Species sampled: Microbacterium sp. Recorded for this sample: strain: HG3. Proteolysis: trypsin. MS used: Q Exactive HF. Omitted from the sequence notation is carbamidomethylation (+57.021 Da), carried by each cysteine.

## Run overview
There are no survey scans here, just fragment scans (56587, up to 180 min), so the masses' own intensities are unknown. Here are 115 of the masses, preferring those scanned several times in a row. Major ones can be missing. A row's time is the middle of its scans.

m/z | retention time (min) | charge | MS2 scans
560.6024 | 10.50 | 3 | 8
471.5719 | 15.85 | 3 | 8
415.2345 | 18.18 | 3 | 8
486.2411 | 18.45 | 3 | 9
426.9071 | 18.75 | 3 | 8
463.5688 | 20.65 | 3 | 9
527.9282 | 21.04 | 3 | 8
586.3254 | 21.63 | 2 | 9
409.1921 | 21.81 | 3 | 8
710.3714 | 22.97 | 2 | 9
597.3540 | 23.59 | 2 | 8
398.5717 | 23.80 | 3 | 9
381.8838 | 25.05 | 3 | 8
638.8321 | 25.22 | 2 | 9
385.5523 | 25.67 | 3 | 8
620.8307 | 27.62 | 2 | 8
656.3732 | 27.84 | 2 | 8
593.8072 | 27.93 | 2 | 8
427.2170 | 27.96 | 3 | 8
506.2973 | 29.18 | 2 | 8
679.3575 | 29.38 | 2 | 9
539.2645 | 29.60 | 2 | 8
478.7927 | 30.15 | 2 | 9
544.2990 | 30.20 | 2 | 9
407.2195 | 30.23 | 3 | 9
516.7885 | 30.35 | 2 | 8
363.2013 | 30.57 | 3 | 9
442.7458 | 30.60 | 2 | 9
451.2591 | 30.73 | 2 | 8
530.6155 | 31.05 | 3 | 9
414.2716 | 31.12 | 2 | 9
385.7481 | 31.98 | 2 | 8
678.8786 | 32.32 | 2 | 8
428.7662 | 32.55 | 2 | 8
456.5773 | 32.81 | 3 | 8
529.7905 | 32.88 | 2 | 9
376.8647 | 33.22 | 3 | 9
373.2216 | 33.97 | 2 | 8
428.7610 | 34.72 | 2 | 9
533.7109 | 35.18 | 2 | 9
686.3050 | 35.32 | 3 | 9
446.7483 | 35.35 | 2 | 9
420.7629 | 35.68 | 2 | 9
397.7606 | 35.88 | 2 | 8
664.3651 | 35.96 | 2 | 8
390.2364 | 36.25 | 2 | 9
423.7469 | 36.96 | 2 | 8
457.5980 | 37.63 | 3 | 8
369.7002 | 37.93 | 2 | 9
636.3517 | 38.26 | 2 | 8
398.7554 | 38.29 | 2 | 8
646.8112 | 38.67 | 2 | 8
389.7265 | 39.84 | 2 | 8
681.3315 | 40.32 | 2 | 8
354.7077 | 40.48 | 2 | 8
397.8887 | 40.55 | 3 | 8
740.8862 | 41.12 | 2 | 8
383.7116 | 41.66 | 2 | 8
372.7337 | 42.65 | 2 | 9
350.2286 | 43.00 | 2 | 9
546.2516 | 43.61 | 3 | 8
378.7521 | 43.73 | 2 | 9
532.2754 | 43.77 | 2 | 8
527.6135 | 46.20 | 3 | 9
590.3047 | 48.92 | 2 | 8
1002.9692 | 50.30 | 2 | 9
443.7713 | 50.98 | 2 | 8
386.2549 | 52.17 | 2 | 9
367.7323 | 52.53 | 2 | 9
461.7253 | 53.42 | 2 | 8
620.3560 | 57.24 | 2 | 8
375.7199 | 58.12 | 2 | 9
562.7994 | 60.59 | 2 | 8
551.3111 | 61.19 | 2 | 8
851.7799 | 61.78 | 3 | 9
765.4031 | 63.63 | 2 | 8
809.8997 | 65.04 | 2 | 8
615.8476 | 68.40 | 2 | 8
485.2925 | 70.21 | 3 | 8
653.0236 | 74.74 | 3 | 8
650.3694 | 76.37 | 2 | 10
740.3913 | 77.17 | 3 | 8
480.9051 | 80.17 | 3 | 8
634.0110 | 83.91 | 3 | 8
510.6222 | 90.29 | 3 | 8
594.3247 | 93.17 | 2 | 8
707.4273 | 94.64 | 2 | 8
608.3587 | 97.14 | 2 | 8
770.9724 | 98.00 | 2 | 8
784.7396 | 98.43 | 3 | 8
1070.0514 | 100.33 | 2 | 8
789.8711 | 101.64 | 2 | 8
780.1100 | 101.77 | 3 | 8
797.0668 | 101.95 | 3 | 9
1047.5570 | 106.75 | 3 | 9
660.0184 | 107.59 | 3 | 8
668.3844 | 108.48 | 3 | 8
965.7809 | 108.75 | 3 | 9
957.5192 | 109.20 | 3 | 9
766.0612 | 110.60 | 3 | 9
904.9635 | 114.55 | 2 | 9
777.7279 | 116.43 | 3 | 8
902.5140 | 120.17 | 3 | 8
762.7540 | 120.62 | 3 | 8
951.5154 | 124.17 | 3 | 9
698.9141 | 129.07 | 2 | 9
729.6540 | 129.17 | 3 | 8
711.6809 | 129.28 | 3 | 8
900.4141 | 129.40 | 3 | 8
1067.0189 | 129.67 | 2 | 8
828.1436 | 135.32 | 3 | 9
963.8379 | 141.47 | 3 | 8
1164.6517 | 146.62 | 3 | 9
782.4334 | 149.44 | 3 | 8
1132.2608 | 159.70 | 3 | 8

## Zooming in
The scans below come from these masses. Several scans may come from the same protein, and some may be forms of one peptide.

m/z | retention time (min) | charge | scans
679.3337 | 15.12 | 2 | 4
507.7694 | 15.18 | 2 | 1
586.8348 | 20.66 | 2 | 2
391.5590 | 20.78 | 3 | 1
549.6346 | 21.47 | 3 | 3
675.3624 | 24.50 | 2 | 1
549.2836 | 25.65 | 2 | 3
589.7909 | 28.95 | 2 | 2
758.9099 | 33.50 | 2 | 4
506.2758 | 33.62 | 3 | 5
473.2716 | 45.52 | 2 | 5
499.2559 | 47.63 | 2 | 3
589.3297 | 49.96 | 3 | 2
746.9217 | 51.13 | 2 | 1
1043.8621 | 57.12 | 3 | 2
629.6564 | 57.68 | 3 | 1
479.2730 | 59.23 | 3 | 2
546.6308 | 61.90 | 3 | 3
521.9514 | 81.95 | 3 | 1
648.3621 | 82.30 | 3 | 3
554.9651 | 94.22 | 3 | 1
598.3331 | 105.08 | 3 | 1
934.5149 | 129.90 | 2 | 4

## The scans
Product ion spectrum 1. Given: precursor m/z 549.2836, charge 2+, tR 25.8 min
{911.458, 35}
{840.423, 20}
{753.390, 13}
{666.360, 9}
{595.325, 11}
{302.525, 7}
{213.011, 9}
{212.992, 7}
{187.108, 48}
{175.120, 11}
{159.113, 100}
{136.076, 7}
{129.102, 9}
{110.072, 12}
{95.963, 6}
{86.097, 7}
Fragment annotation: 136.076 = immonium Y; 159.113 = a2; 175.120 = y1; 187.108 = b2; 595.325 = y5; 666.360 = y6; 753.390 = y7; 840.423 = y8; 911.458 = y9
Assignment: SVASSAYSAVR
Estimated probability: 99%
Protein: MFS transporter (MTE01_20010, A0A4Y3QKX9, Microbacterium testaceum)

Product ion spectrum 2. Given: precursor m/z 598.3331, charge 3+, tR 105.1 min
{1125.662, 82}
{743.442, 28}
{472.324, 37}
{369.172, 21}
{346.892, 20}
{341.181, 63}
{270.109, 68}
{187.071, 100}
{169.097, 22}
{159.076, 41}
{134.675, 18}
Fragment annotation: 159.076 = a2; 169.097 = PA internal; 187.071 = b2; 270.109 = PDG internal; 472.324 = y4; 743.442 = y7; 1125.662 = y11
Assignment: DALPDGVPALTGDVLAIR
Estimated probability: 60%
Protein: UDP-N-acetylglucosamine 1-carboxyvinyltransferase (murA, A0ACD4B1I0, Microbacterium maritypicum), if the peptide is right

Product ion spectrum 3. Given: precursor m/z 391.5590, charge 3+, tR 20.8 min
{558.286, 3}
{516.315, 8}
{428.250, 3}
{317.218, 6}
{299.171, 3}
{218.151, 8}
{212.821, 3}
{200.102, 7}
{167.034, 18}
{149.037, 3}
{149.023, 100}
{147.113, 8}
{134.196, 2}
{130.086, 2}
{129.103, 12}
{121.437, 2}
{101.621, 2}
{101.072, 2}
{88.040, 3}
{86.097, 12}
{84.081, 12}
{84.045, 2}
Fragment annotation: 84.045 = immonium Q-NH3; 84.081 = immonium K-NH3; 86.097 = immonium L/I; 88.040 = a1; 101.072 = immonium Q; 129.103 = y1-H2O; 130.086 = y1-NH3; 147.113 = y1; 218.151 = y2; 299.171 = VAQ internal; 317.218 = y3; 428.250 = y4-NH3; 516.315 = y5; 558.286 = b5
Assignment: DNKLSVAQVAK
Estimated probability: 99%
Protein: Translation elongation factor Ts (tsf, A0ACD4B1G6, Microbacterium maritypicum)

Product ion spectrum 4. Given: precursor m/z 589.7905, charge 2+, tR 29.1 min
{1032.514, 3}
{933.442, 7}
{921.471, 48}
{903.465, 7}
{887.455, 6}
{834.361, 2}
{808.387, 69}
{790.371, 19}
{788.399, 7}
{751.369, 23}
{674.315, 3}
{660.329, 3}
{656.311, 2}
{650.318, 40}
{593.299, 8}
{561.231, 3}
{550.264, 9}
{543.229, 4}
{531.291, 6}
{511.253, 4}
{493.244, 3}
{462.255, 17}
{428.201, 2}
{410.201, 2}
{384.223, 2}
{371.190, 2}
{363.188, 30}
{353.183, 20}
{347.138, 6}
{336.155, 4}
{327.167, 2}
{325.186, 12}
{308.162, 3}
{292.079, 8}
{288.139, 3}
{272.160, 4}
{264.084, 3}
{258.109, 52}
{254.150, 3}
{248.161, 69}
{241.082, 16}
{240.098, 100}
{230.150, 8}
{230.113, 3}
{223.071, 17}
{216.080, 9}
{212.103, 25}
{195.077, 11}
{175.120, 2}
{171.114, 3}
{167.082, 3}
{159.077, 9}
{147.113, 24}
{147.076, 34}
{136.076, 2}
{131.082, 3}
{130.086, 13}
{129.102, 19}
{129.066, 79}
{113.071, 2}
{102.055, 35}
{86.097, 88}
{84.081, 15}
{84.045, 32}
Fragment annotation: 84.045 = immonium E-H2O; 84.081 = immonium K-NH3; 86.097 = immonium L/I; 102.055 = a1; 129.102 = y1-H2O; 130.086 = y1-NH3; 131.082 = GT-CO internal; 147.113 = y1; 159.077 = GT internal; 171.114 = LG internal; 230.113 = a2; 230.150 = y2-H2O; 240.098 = b2-H2O; 241.082 = b2-NH3; 248.161 = y2; 254.150 = LGT-H2O internal; 258.109 = b2; 272.160 = LGT internal; 288.139 = GMV internal; 347.138 = GTGM internal; 353.183 = b3-H2O; 363.188 = y3; 371.190 = b3; 410.201 = b4-H2O; 462.255 = y4; 511.253 = b5-H2O; 593.299 = y5; 650.318 = y6; 751.369 = y7; 790.371 = y8-H2O; 808.387 = y8; 903.465 = y9-H2O; 921.471 = y9
Assignment: EQLGTGMVDTK
Estimated probability: 99%
Protein: Translation elongation factor Ts (tsf, A0ACD4B1G6, Microbacterium maritypicum)

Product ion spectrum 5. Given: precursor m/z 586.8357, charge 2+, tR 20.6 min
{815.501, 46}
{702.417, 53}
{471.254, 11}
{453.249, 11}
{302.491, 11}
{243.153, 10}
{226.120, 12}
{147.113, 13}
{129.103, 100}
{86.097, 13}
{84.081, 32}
Fragment annotation: 84.081 = immonium K-NH3; 86.097 = immonium L/I; 129.103 = y1-H2O; 147.113 = y1; 453.249 = b4-H2O; 471.254 = b4; 702.417 = y7; 815.501 = y8
Assignment: DNKLSVAQVAK
Estimated probability: 90%
Protein: Translation elongation factor Ts (tsf, A0ACD4B1G6, Microbacterium maritypicum)

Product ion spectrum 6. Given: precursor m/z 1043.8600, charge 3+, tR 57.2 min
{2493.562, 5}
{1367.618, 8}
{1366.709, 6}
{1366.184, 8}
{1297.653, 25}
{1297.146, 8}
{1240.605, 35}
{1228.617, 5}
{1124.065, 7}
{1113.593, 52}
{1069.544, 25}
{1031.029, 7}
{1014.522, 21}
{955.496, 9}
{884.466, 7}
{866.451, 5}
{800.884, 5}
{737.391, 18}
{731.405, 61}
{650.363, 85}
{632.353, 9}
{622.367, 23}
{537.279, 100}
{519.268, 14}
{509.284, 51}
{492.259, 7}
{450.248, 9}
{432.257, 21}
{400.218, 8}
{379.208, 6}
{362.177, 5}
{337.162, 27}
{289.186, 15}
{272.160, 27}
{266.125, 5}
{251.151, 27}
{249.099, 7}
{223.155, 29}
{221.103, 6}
Fragment annotation: 223.155 = HI-CO internal; 251.151 = HI internal; 266.125 = QH internal; 272.160 = b3; 337.162 = AQH internal; 379.208 = QHI internal; 400.218 = b4; 432.257 = y3; 450.248 = IAQH internal; 509.284 = a5; 519.268 = b5-H2O; 537.279 = b5; 622.367 = a6; 632.353 = b6-H2O; 650.363 = b6; 731.405 = y6; 737.391 = b7; 866.451 = b8-H2O; 884.466 = b8; 955.496 = b9; 1014.522 = y9; 1069.544 = b10; 1113.593 = y10; 1228.617 = y11; 1240.605 = y22++; 1297.146 = y23++
Assignment: SIAQHISFANPSYLSREDVPADAVEKER
Estimated probability: 90%
Protein: Translation elongation factor Ts (tsf, A0ACD4B1G6, Microbacterium maritypicum)

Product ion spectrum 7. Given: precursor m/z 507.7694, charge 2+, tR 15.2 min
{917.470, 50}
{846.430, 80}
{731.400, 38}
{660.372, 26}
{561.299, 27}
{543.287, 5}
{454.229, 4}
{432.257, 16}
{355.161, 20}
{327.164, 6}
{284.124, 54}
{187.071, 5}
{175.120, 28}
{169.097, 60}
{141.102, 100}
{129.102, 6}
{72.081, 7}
Fragment annotation: 72.081 = immonium V; 141.102 = a2; 169.097 = b2; 175.120 = y1; 187.071 = AD internal; 284.124 = b3; 327.164 = a4; 355.161 = b4; 432.257 = y3; 454.229 = b5; 543.287 = y4-H2O; 561.299 = y4; 660.372 = y5; 731.400 = y6; 846.430 = y7; 917.470 = y8
Assignment: PADAVEKER
Estimated probability: 90%
Protein: Translation elongation factor Ts (tsf, A0ACD4B1G6, Microbacterium maritypicum)

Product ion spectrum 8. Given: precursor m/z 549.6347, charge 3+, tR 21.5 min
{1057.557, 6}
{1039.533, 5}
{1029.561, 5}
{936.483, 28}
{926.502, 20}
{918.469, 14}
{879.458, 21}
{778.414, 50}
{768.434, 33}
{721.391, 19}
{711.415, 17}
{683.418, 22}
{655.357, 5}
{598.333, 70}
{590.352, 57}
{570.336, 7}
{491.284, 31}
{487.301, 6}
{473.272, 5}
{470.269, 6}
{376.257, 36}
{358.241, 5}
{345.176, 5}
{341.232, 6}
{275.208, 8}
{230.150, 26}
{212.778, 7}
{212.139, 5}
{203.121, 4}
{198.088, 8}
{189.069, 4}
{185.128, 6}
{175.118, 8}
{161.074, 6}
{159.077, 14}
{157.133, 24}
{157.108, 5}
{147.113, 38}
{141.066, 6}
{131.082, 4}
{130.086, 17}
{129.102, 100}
Fragment annotation: 129.102 = y1-H2O; 130.086 = y1-NH3; 131.082 = GT-CO internal; 141.066 = GT-H2O internal; 147.113 = y1; 157.133 = a2; 159.077 = GT internal; 161.074 = GM-CO internal; 185.128 = b2; 189.069 = GM internal; 212.139 = TK-H2O internal; 230.150 = TK internal; 275.208 = y2; 341.232 = b3; 345.176 = DTK internal; 358.241 = y3-H2O; 376.257 = y3; 470.269 = b4; 473.272 = y4-H2O; 491.284 = y4; 570.336 = a5; 590.352 = y5; 598.333 = b5; 683.418 = a6; 711.415 = b6; 721.391 = y6; 768.434 = b7; 778.414 = y7; 879.458 = y8; 918.469 = y9-H2O; 926.502 = b9; 936.483 = y9; 1039.533 = b10-H2O; 1057.557 = b10
Assignment: ALREQLGTGMVDTKK
Estimated probability: 99%
Protein: Translation elongation factor Ts (tsf, A0ACD4B1G6, Microbacterium maritypicum)

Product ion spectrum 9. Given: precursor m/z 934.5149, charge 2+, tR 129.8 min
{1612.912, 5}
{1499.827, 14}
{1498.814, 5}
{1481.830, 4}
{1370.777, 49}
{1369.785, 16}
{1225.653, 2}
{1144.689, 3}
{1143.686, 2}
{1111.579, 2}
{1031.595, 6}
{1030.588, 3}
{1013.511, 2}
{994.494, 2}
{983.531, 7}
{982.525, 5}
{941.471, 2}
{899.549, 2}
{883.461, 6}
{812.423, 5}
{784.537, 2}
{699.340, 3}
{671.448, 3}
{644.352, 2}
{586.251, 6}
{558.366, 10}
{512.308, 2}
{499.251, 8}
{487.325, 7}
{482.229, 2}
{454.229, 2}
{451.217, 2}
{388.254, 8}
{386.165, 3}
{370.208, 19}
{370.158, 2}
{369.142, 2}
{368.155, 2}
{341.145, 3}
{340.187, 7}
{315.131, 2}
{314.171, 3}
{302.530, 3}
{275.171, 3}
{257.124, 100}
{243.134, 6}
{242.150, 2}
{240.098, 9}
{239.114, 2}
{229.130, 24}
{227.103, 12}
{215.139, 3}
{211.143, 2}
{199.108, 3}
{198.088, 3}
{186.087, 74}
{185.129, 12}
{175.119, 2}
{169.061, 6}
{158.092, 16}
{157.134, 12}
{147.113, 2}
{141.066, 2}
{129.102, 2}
Fragment annotation: 129.102 = y1-H2O; 147.113 = y1; 157.134 = AI-CO internal; 158.092 = a2; 169.061 = b2-NH3; 185.129 = AI internal; 186.087 = b2; 199.108 = EP-CO internal; 215.139 = IE-CO internal; 227.103 = EP internal; 229.130 = a3; 239.114 = b3-H2O; 240.098 = b3-NH3; 242.150 = LQ internal; 243.134 = IE internal; 257.124 = b3; 275.171 = y2; 314.171 = AIE internal; 340.187 = IEP internal; 370.208 = b4; 388.254 = y3; 482.229 = b5-NH3; 487.325 = y4; 499.251 = b5; 558.366 = y5; 586.251 = PEIMD internal; 671.448 = y6; 699.340 = PEIMDL internal; 784.537 = y7; 899.549 = y8; 1030.588 = y9; 1143.686 = y10; 1369.785 = y12; 1498.814 = y13
Assignment: NAAIEPEIMDLIAVLQK
Estimated probability: 99%
Protein: UDP-N-acetylglucosamine 1-carboxyvinyltransferase (murA, A0ACD4B1I0, Microbacterium maritypicum)

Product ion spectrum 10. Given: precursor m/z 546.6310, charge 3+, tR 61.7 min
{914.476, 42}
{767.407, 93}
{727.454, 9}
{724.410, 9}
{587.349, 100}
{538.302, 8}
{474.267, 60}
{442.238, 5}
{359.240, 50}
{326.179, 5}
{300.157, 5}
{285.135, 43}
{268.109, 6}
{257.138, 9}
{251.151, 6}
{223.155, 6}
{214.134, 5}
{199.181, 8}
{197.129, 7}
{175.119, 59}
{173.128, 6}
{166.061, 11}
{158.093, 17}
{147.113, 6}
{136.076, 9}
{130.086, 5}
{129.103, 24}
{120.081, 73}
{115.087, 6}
Fragment annotation: 120.081 = immonium F; 158.093 = y1-NH3; 175.119 = y1; 223.155 = HL-CO internal; 251.151 = HL internal; 257.138 = FH-CO internal; 285.135 = FH internal; 300.157 = LDA internal; 359.240 = y3; 442.238 = b4; 474.267 = y4; 587.349 = y5; 724.410 = y6; 767.407 = b7; 914.476 = b8
Assignment: IGDRPIDFHLDALR
Estimated probability: 99%
Protein: UDP-N-acetylglucosamine 1-carboxyvinyltransferase (murA, A0ACD4B1I0, Microbacterium maritypicum)

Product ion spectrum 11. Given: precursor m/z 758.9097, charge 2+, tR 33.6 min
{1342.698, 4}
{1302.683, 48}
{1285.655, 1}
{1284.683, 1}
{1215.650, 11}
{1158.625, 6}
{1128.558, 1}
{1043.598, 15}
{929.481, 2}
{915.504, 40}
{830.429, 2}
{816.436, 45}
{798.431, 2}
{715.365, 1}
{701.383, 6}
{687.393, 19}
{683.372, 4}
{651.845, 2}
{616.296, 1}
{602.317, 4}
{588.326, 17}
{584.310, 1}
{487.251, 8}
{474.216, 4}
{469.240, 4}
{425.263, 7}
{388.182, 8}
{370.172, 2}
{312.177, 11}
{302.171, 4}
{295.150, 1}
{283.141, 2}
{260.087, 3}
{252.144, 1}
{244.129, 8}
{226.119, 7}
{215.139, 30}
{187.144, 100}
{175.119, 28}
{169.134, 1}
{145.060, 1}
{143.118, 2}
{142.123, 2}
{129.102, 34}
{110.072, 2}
Fragment annotation: 110.072 = immonium H; 145.060 = SG internal; 175.119 = y1; 187.144 = a2; 215.139 = b2; 244.129 = DK internal; 260.087 = SGD internal; 295.150 = y2-NH3; 302.171 = b3; 312.177 = y2; 388.182 = SGDK internal; 425.263 = y3; 474.216 = b5; 584.310 = b6-H2O; 588.326 = y4; 602.317 = b6; 651.845 = y11++; 683.372 = b7-H2O; 687.393 = y5; 701.383 = b7; 798.431 = y6-H2O; 816.436 = y6; 830.429 = b8; 915.504 = y7; 1043.598 = y8; 1158.625 = y9; 1215.650 = y10; 1284.683 = y11-H2O; 1285.655 = y11-NH3; 1302.683 = y11; 1342.698 = b12
Assignment: TISGDKVEVYLHR
Estimated probability: 99%
Protein: Translation elongation factor Ts (tsf, A0ACD4B1G6, Microbacterium maritypicum)

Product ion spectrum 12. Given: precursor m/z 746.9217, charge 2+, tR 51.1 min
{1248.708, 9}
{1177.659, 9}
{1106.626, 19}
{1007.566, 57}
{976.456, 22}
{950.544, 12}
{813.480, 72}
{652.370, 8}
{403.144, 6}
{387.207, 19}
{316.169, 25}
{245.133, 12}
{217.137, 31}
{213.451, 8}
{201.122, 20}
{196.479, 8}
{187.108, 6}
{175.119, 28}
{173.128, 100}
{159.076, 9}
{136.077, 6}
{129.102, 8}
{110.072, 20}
Fragment annotation: 110.072 = immonium H; 173.128 = VT-CO internal; 175.119 = y1; 201.122 = VT internal; 217.137 = a2; 245.133 = b2; 316.169 = b3; 387.207 = b4; 813.480 = y7; 950.544 = y8; 1007.566 = y9; 1106.626 = y10; 1177.659 = y11; 1248.708 = y12
Assignment: MLAAVGHPVTELVR
Estimated probability: 99%
Protein: rRNA pseudouridine synthase (NMQ05_06835, A0ACD4B9X4, Microbacterium maritypicum)

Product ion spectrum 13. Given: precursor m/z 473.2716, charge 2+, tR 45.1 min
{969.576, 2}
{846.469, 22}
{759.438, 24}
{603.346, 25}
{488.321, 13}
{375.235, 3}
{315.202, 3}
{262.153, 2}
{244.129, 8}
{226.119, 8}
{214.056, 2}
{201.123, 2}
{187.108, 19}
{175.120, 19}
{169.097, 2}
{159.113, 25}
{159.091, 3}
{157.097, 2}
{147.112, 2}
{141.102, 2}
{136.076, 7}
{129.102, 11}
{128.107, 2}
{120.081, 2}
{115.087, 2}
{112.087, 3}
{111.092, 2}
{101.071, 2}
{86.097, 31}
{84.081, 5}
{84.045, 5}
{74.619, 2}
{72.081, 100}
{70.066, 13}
Fragment annotation: 72.081 = immonium V; 86.097 = immonium L/I; 112.087 = immonium R-NH3; 129.102 = GV-CO internal; 157.097 = GV internal; 159.113 = a2; 169.097 = b2-H2O; 175.120 = y1; 187.108 = b2; 201.123 = LS internal; 226.119 = b3-H2O; 244.129 = b3; 262.153 = y2; 375.235 = y3; 488.321 = y4; 603.346 = y5; 759.438 = y7; 846.469 = y8
Assignment: VSGVDILSR
Estimated probability: 99%
Protein: UDP-N-acetylglucosamine 1-carboxyvinyltransferase (murA, A0ACD4B1I0, Microbacterium maritypicum)

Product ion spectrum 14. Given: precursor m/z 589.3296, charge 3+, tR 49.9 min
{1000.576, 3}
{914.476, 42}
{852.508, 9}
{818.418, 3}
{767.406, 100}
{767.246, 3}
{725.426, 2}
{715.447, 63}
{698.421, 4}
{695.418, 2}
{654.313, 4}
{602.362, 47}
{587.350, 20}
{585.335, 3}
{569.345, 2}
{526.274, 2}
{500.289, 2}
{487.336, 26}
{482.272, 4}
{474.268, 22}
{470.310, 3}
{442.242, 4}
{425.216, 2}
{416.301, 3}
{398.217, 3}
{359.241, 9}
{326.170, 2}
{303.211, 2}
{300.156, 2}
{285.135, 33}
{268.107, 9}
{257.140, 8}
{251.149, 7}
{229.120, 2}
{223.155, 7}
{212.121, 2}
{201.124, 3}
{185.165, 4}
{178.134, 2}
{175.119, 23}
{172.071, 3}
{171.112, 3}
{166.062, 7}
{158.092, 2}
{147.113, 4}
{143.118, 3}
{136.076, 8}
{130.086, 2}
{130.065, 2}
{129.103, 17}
Compared with scan 10, the neutral mass is about 128.10 Da heavier. The peaks in common include that scan's b4, b7 and b8. Moved by the same mass: that scan's y1 to 303.211 (y2 here), y3 to 487.336 (y4 here), y4 to 602.362 (y5 here), y5 to 715.447 (y6 here), y6 to 852.508 (y7 here).
Fragment annotation: 129.103 = y1-H2O; 130.086 = y1-NH3; 143.118 = a2; 147.113 = y1; 171.112 = b2; 201.124 = ID-CO internal; 223.155 = HL-CO internal; 229.120 = ID internal; 251.149 = HL internal; 257.140 = FH-CO internal; 285.135 = FH internal; 300.156 = LDA internal; 303.211 = y2; 326.170 = PID internal; 398.217 = FHL internal; 416.301 = y3; 425.216 = b4-NH3; 442.242 = b4; 470.310 = y4-NH3; 482.272 = DRPI internal; 487.336 = y4; 500.289 = y8++; 526.274 = b9++; 585.335 = y5-NH3; 602.362 = y5; 698.421 = y6-NH3; 715.447 = y6; 767.406 = b7; 852.508 = y7; 914.476 = b8
Assignment: IGDRPIDFHLDALRK
Estimated probability: 99%
Protein: UDP-N-acetylglucosamine 1-carboxyvinyltransferase (murA, A0ACD4B1I0, Microbacterium maritypicum)

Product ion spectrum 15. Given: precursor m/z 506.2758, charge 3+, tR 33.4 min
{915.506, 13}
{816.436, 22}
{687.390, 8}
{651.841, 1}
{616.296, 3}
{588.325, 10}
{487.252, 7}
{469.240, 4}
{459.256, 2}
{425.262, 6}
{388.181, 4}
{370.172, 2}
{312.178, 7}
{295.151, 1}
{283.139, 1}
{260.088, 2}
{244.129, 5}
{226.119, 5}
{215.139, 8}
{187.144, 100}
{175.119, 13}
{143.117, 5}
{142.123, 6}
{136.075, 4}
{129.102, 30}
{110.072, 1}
The same neutral mass as scan 11, in a different charge state and at about the same time. Shared peaks include scan 11's y1, y2, y3, y4, y5, y6, y7 and y11++.
Fragment annotation: 110.072 = immonium H; 136.075 = immonium Y; 175.119 = y1; 187.144 = a2; 215.139 = b2; 244.129 = DK internal; 260.088 = SGD internal; 295.151 = y2-NH3; 312.178 = y2; 388.181 = SGDK internal; 425.262 = y3; 588.325 = y4; 651.841 = y11++; 687.390 = y5; 816.436 = y6; 915.506 = y7
Assignment: TISGDKVEVYLHR
Estimated probability: 99%
Protein: Translation elongation factor Ts (tsf, A0ACD4B1G6, Microbacterium maritypicum)

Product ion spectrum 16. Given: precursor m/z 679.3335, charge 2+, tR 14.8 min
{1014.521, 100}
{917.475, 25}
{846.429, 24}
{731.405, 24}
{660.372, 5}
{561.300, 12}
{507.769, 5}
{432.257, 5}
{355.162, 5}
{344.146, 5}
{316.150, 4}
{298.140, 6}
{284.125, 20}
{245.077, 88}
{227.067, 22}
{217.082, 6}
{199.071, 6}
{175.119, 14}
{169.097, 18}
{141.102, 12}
Compared with scan 7, the neutral mass is about 343.13 Da heavier. Recurring here: scan 7's y1, y3, y4, y5, y6, y7 and y8.
Fragment annotation: 141.102 = PA-CO internal; 169.097 = PA internal; 175.119 = y1; 217.082 = a2; 227.067 = b2-H2O; 245.077 = b2; 284.125 = PAD internal; 316.150 = a3; 344.146 = b3; 355.162 = PADA internal; 432.257 = y3; 507.769 = y9++; 561.300 = y4; 660.372 = y5; 731.405 = y6; 846.429 = y7; 917.475 = y8; 1014.521 = y9
Assignment: EDVPADAVEKER
Estimated probability: 99%
Protein: Translation elongation factor Ts (tsf, A0ACD4B1G6, Microbacterium maritypicum)

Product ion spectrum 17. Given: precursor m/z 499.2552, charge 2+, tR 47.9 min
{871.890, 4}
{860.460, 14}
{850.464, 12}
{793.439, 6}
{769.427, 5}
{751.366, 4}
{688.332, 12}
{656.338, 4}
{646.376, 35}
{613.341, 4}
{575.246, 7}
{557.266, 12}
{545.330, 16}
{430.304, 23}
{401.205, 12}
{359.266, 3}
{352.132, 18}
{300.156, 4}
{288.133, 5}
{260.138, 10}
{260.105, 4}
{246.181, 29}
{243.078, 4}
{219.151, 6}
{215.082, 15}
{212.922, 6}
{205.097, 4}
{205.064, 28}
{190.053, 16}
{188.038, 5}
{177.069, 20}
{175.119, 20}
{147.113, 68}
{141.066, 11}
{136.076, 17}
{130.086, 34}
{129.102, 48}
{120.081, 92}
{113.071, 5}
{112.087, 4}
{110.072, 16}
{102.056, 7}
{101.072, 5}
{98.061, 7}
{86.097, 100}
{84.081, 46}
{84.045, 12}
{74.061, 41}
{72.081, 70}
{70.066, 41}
Fragment annotation: 72.081 = immonium V; 74.061 = immonium T; 84.081 = immonium K-NH3; 86.097 = immonium L/I; 120.081 = immonium F; 129.102 = y1-H2O; 130.086 = y1-NH3; 141.066 = b2-CH4SO; 147.113 = y1; 177.069 = a2; 205.064 = b2; 205.097 = GF internal; 246.181 = y2; 288.133 = b3-CH4SO; 300.156 = DAL internal; 352.132 = b3; 359.266 = y3; 401.205 = TDAL internal; 430.304 = y4; 545.330 = y5; 575.246 = b6-CH4SO; 646.376 = y6; 688.332 = b7-CH4SO; 793.439 = y7; 850.464 = y8
Assignment: M[Oxidation]GFTDALVK
Estimated probability: 99%
Protein: UDP-N-acetylglucosamine 1-carboxyvinyltransferase (murA, A0ACD4B1I0, Microbacterium maritypicum)

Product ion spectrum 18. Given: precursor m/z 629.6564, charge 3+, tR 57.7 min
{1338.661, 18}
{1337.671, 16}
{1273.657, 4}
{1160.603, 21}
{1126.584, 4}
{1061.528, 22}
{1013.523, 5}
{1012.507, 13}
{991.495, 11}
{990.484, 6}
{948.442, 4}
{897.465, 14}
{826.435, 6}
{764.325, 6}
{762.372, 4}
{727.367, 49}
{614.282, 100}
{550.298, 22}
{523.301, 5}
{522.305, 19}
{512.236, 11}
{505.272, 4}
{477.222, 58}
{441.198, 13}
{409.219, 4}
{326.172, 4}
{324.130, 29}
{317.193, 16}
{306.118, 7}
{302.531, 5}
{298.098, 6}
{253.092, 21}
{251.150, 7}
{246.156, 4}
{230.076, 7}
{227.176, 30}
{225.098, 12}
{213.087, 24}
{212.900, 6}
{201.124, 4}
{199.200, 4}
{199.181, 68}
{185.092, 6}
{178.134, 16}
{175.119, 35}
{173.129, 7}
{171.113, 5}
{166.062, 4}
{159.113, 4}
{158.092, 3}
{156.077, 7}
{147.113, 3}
Fragment annotation: 158.092 = y1-NH3; 171.113 = AV internal; 175.119 = y1; 185.092 = PD-CO internal; 199.181 = a2; 213.087 = PD internal; 225.098 = DH-CO internal; 227.176 = b2; 246.156 = y2; 251.150 = IH internal; 253.092 = DH internal; 298.098 = HC internal; 317.193 = y3; 324.130 = ADH internal; 326.172 = PDI internal; 441.198 = PDID internal; 477.222 = y4; 512.236 = PDIDA internal; 522.305 = a5; 550.298 = b5; 614.282 = y5; 727.367 = y6; 762.372 = b7; 826.435 = y7; 897.465 = y8; 990.484 = b9; 1012.507 = y9; 1061.528 = b10; 1160.603 = b11; 1273.657 = b12; 1337.671 = y12
Assignment: LLADHPDIDAVIHCAAR
Estimated probability: 99%

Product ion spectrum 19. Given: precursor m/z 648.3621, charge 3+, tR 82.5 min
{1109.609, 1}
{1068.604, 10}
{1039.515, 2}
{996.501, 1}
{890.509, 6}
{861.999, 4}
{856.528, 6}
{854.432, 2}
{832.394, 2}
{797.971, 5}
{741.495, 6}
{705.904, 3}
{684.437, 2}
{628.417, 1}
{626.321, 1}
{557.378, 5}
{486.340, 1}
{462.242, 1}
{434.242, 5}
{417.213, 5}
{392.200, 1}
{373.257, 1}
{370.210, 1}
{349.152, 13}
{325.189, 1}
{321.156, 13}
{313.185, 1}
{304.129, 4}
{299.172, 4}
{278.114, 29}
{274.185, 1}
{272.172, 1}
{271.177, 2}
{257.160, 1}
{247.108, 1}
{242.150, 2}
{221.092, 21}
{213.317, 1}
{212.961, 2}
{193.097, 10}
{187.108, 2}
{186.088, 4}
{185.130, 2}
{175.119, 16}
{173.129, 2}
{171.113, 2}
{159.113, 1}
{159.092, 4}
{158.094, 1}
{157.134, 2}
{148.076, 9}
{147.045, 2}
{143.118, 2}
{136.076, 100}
Fragment annotation: 136.076 = immonium Y; 157.134 = AL-CO internal; 158.094 = y1-NH3; 159.113 = SV-CO internal; 175.119 = y1; 185.130 = AL internal; 186.088 = GGA internal; 187.108 = SV internal; 193.097 = a2; 221.092 = b2; 242.150 = GAL internal; 257.160 = y2-NH3; 274.185 = y2; 278.114 = b3; 299.172 = GGAL internal; 313.185 = GALA internal; 321.156 = a4; 349.152 = b4; 373.257 = y3; 486.340 = y4; 557.378 = y5; 628.417 = y6; 705.904 = y13++; 741.495 = y7; 797.971 = y15++; 856.528 = y8; 861.999 = y17++; 890.509 = y18++; 1068.604 = y10
Assignment: YGGALASVRPDDLAAIVVR
Estimated probability: 99%

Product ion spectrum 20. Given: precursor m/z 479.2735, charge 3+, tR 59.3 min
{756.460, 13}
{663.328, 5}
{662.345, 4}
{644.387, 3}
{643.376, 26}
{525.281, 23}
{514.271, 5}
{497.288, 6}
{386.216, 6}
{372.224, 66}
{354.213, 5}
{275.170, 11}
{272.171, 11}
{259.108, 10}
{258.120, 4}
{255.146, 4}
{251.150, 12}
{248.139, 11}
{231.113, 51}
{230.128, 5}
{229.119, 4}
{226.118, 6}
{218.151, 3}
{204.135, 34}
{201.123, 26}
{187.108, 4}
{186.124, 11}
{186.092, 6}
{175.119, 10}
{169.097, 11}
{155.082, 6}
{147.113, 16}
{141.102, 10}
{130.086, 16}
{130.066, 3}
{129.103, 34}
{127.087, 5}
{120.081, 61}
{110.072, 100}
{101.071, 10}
Fragment annotation: 101.071 = a1; 110.072 = immonium H; 120.081 = immonium F; 127.087 = GP-CO internal; 129.103 = y1-H2O; 130.086 = y1-NH3; 141.102 = PA-CO internal; 147.113 = y1; 155.082 = GP internal; 169.097 = PA internal; 186.124 = y2-H2O; 187.108 = y2-NH3; 204.135 = y2; 226.118 = PAG internal; 248.139 = a2; 251.150 = LH internal; 258.120 = b2-H2O; 259.108 = b2-NH3; 275.170 = y3; 354.213 = y4-H2O; 372.224 = y4; 525.281 = b5-H2O; 643.376 = y7; 662.345 = b6-H2O; 663.328 = b6-NH3; 756.460 = y8
Assignment: QFGPLHLGTLPAGK
Estimated probability: 90%
Protein: rRNA pseudouridine synthase (NMQ05_06835, A0ACD4B9X4, Microbacterium maritypicum)

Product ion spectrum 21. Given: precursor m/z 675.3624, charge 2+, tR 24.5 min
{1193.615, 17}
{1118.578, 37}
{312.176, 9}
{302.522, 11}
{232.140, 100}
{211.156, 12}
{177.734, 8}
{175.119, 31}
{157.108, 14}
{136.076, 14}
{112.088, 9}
Fragment annotation: 112.088 = immonium R-NH3; 136.076 = immonium Y; 157.108 = y1-H2O; 175.119 = y1; 232.140 = y2; 1118.578 = b9; 1193.615 = y10
Assignment: RVVEQYITEGR
Estimated probability: 90%
Protein: rRNA pseudouridine synthase (NMQ05_06835, A0ACD4B9X4, Microbacterium maritypicum)

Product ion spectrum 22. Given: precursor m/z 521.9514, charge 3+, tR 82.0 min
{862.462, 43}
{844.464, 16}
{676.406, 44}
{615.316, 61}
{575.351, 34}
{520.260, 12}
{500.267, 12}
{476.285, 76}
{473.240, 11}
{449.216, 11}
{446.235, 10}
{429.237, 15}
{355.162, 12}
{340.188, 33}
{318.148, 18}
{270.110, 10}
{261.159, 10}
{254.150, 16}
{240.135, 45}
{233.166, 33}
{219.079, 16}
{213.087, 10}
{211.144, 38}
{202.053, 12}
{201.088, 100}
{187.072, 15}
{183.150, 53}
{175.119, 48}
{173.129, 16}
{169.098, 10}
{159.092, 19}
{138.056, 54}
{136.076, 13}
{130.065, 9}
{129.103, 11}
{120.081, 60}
Fragment annotation: 175.119 = y1; 219.079 = b2; 254.150 = b3-CH4SO; 318.148 = b3; 476.285 = y4; 575.351 = y5; 676.406 = y6; 844.464 = y8-H2O; 862.462 = y8
Assignment: AM[Oxidation]VASLLGETVSTLR
Estimated probability: 99%
Protein: UDP-N-acetylglucosamine 1-carboxyvinyltransferase (murA, A0ACD4B1I0, Microbacterium maritypicum)

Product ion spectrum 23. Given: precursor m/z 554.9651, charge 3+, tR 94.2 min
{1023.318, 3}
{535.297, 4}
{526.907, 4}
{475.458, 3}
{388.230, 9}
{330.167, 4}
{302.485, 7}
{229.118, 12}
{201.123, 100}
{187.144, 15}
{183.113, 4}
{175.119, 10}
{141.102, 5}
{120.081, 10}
Fragment annotation: 120.081 = immonium F; 175.119 = y1; 201.123 = a2; 229.118 = b2; 330.167 = b3; 388.230 = y4; 535.297 = y5
Assignment: DITLDTARELFAAAR
Estimated probability: 90%

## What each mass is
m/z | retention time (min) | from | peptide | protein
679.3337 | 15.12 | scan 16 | EDVPADAVEKER | tsf
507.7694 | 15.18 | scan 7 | PADAVEKER | tsf
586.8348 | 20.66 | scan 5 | DNKLSVAQVAK | tsf
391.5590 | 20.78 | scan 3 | DNKLSVAQVAK | tsf
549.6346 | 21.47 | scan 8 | ALREQLGTGMVDTKK | tsf
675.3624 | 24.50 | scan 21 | RVVEQYITEGR | rRNA pseudouridine synthase (A0ACD4B9X4)
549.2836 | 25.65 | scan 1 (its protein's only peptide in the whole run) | SVASSAYSAVR | MFS transporter (A0A4Y3QKX9) (rests on one peptide)
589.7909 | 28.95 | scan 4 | EQLGTGMVDTK | tsf
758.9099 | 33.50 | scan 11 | TISGDKVEVYLHR | tsf
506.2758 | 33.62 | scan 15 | TISGDKVEVYLHR | tsf
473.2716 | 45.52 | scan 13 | VSGVDILSR | murA
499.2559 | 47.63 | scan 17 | M[Oxidation]GFTDALVK | murA
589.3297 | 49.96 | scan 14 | IGDRPIDFHLDALRK | murA
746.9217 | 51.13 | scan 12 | MLAAVGHPVTELVR | rRNA pseudouridine synthase (A0ACD4B9X4)
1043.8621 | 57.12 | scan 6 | SIAQHISFANPSYLSREDVPADAVEKER | tsf
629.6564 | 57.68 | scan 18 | LLADHPDIDAVIHCAAR | -
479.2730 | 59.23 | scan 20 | QFGPLHLGTLPAGK | rRNA pseudouridine synthase (A0ACD4B9X4)
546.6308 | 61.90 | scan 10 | IGDRPIDFHLDALR | murA
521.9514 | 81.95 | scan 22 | AM[Oxidation]VASLLGETVSTLR | murA
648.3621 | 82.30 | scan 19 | YGGALASVRPDDLAAIVVR | -
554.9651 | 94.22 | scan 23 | DITLDTARELFAAAR | -
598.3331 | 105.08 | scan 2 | DALPDGVPALTGDVLAIR (uncertain) | murA, if the peptide is right
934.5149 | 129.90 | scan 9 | NAAIEPEIMDLIAVLQK | murA

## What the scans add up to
- Scans 3, 4, 5, 6, 7, 8, 11, 15 and 16: 7 peptides of Translation elongation factor Ts (tsf, A0ACD4B1G6, Microbacterium maritypicum). These scans cover residues 11-25, 143-155, 180-207 and 249-259 of its 275 residues.
- Scans 9, 10, 13, 14, 17 and 22: 6 peptides of UDP-N-acetylglucosamine 1-carboxyvinyltransferase (murA, A0ACD4B1I0, Microbacterium maritypicum). These scans cover residues 45-59, 139-153, 207-223, 354-362 and 427-435 of its 455 residues. Scan 2 may belong here too.
- Scans 12, 20 and 21: 3 peptides of rRNA pseudouridine synthase (NMQ05_06835, A0ACD4B9X4, Microbacterium maritypicum). These scans cover residues 32-42, 208-221 and 223-236 of its 268 residues.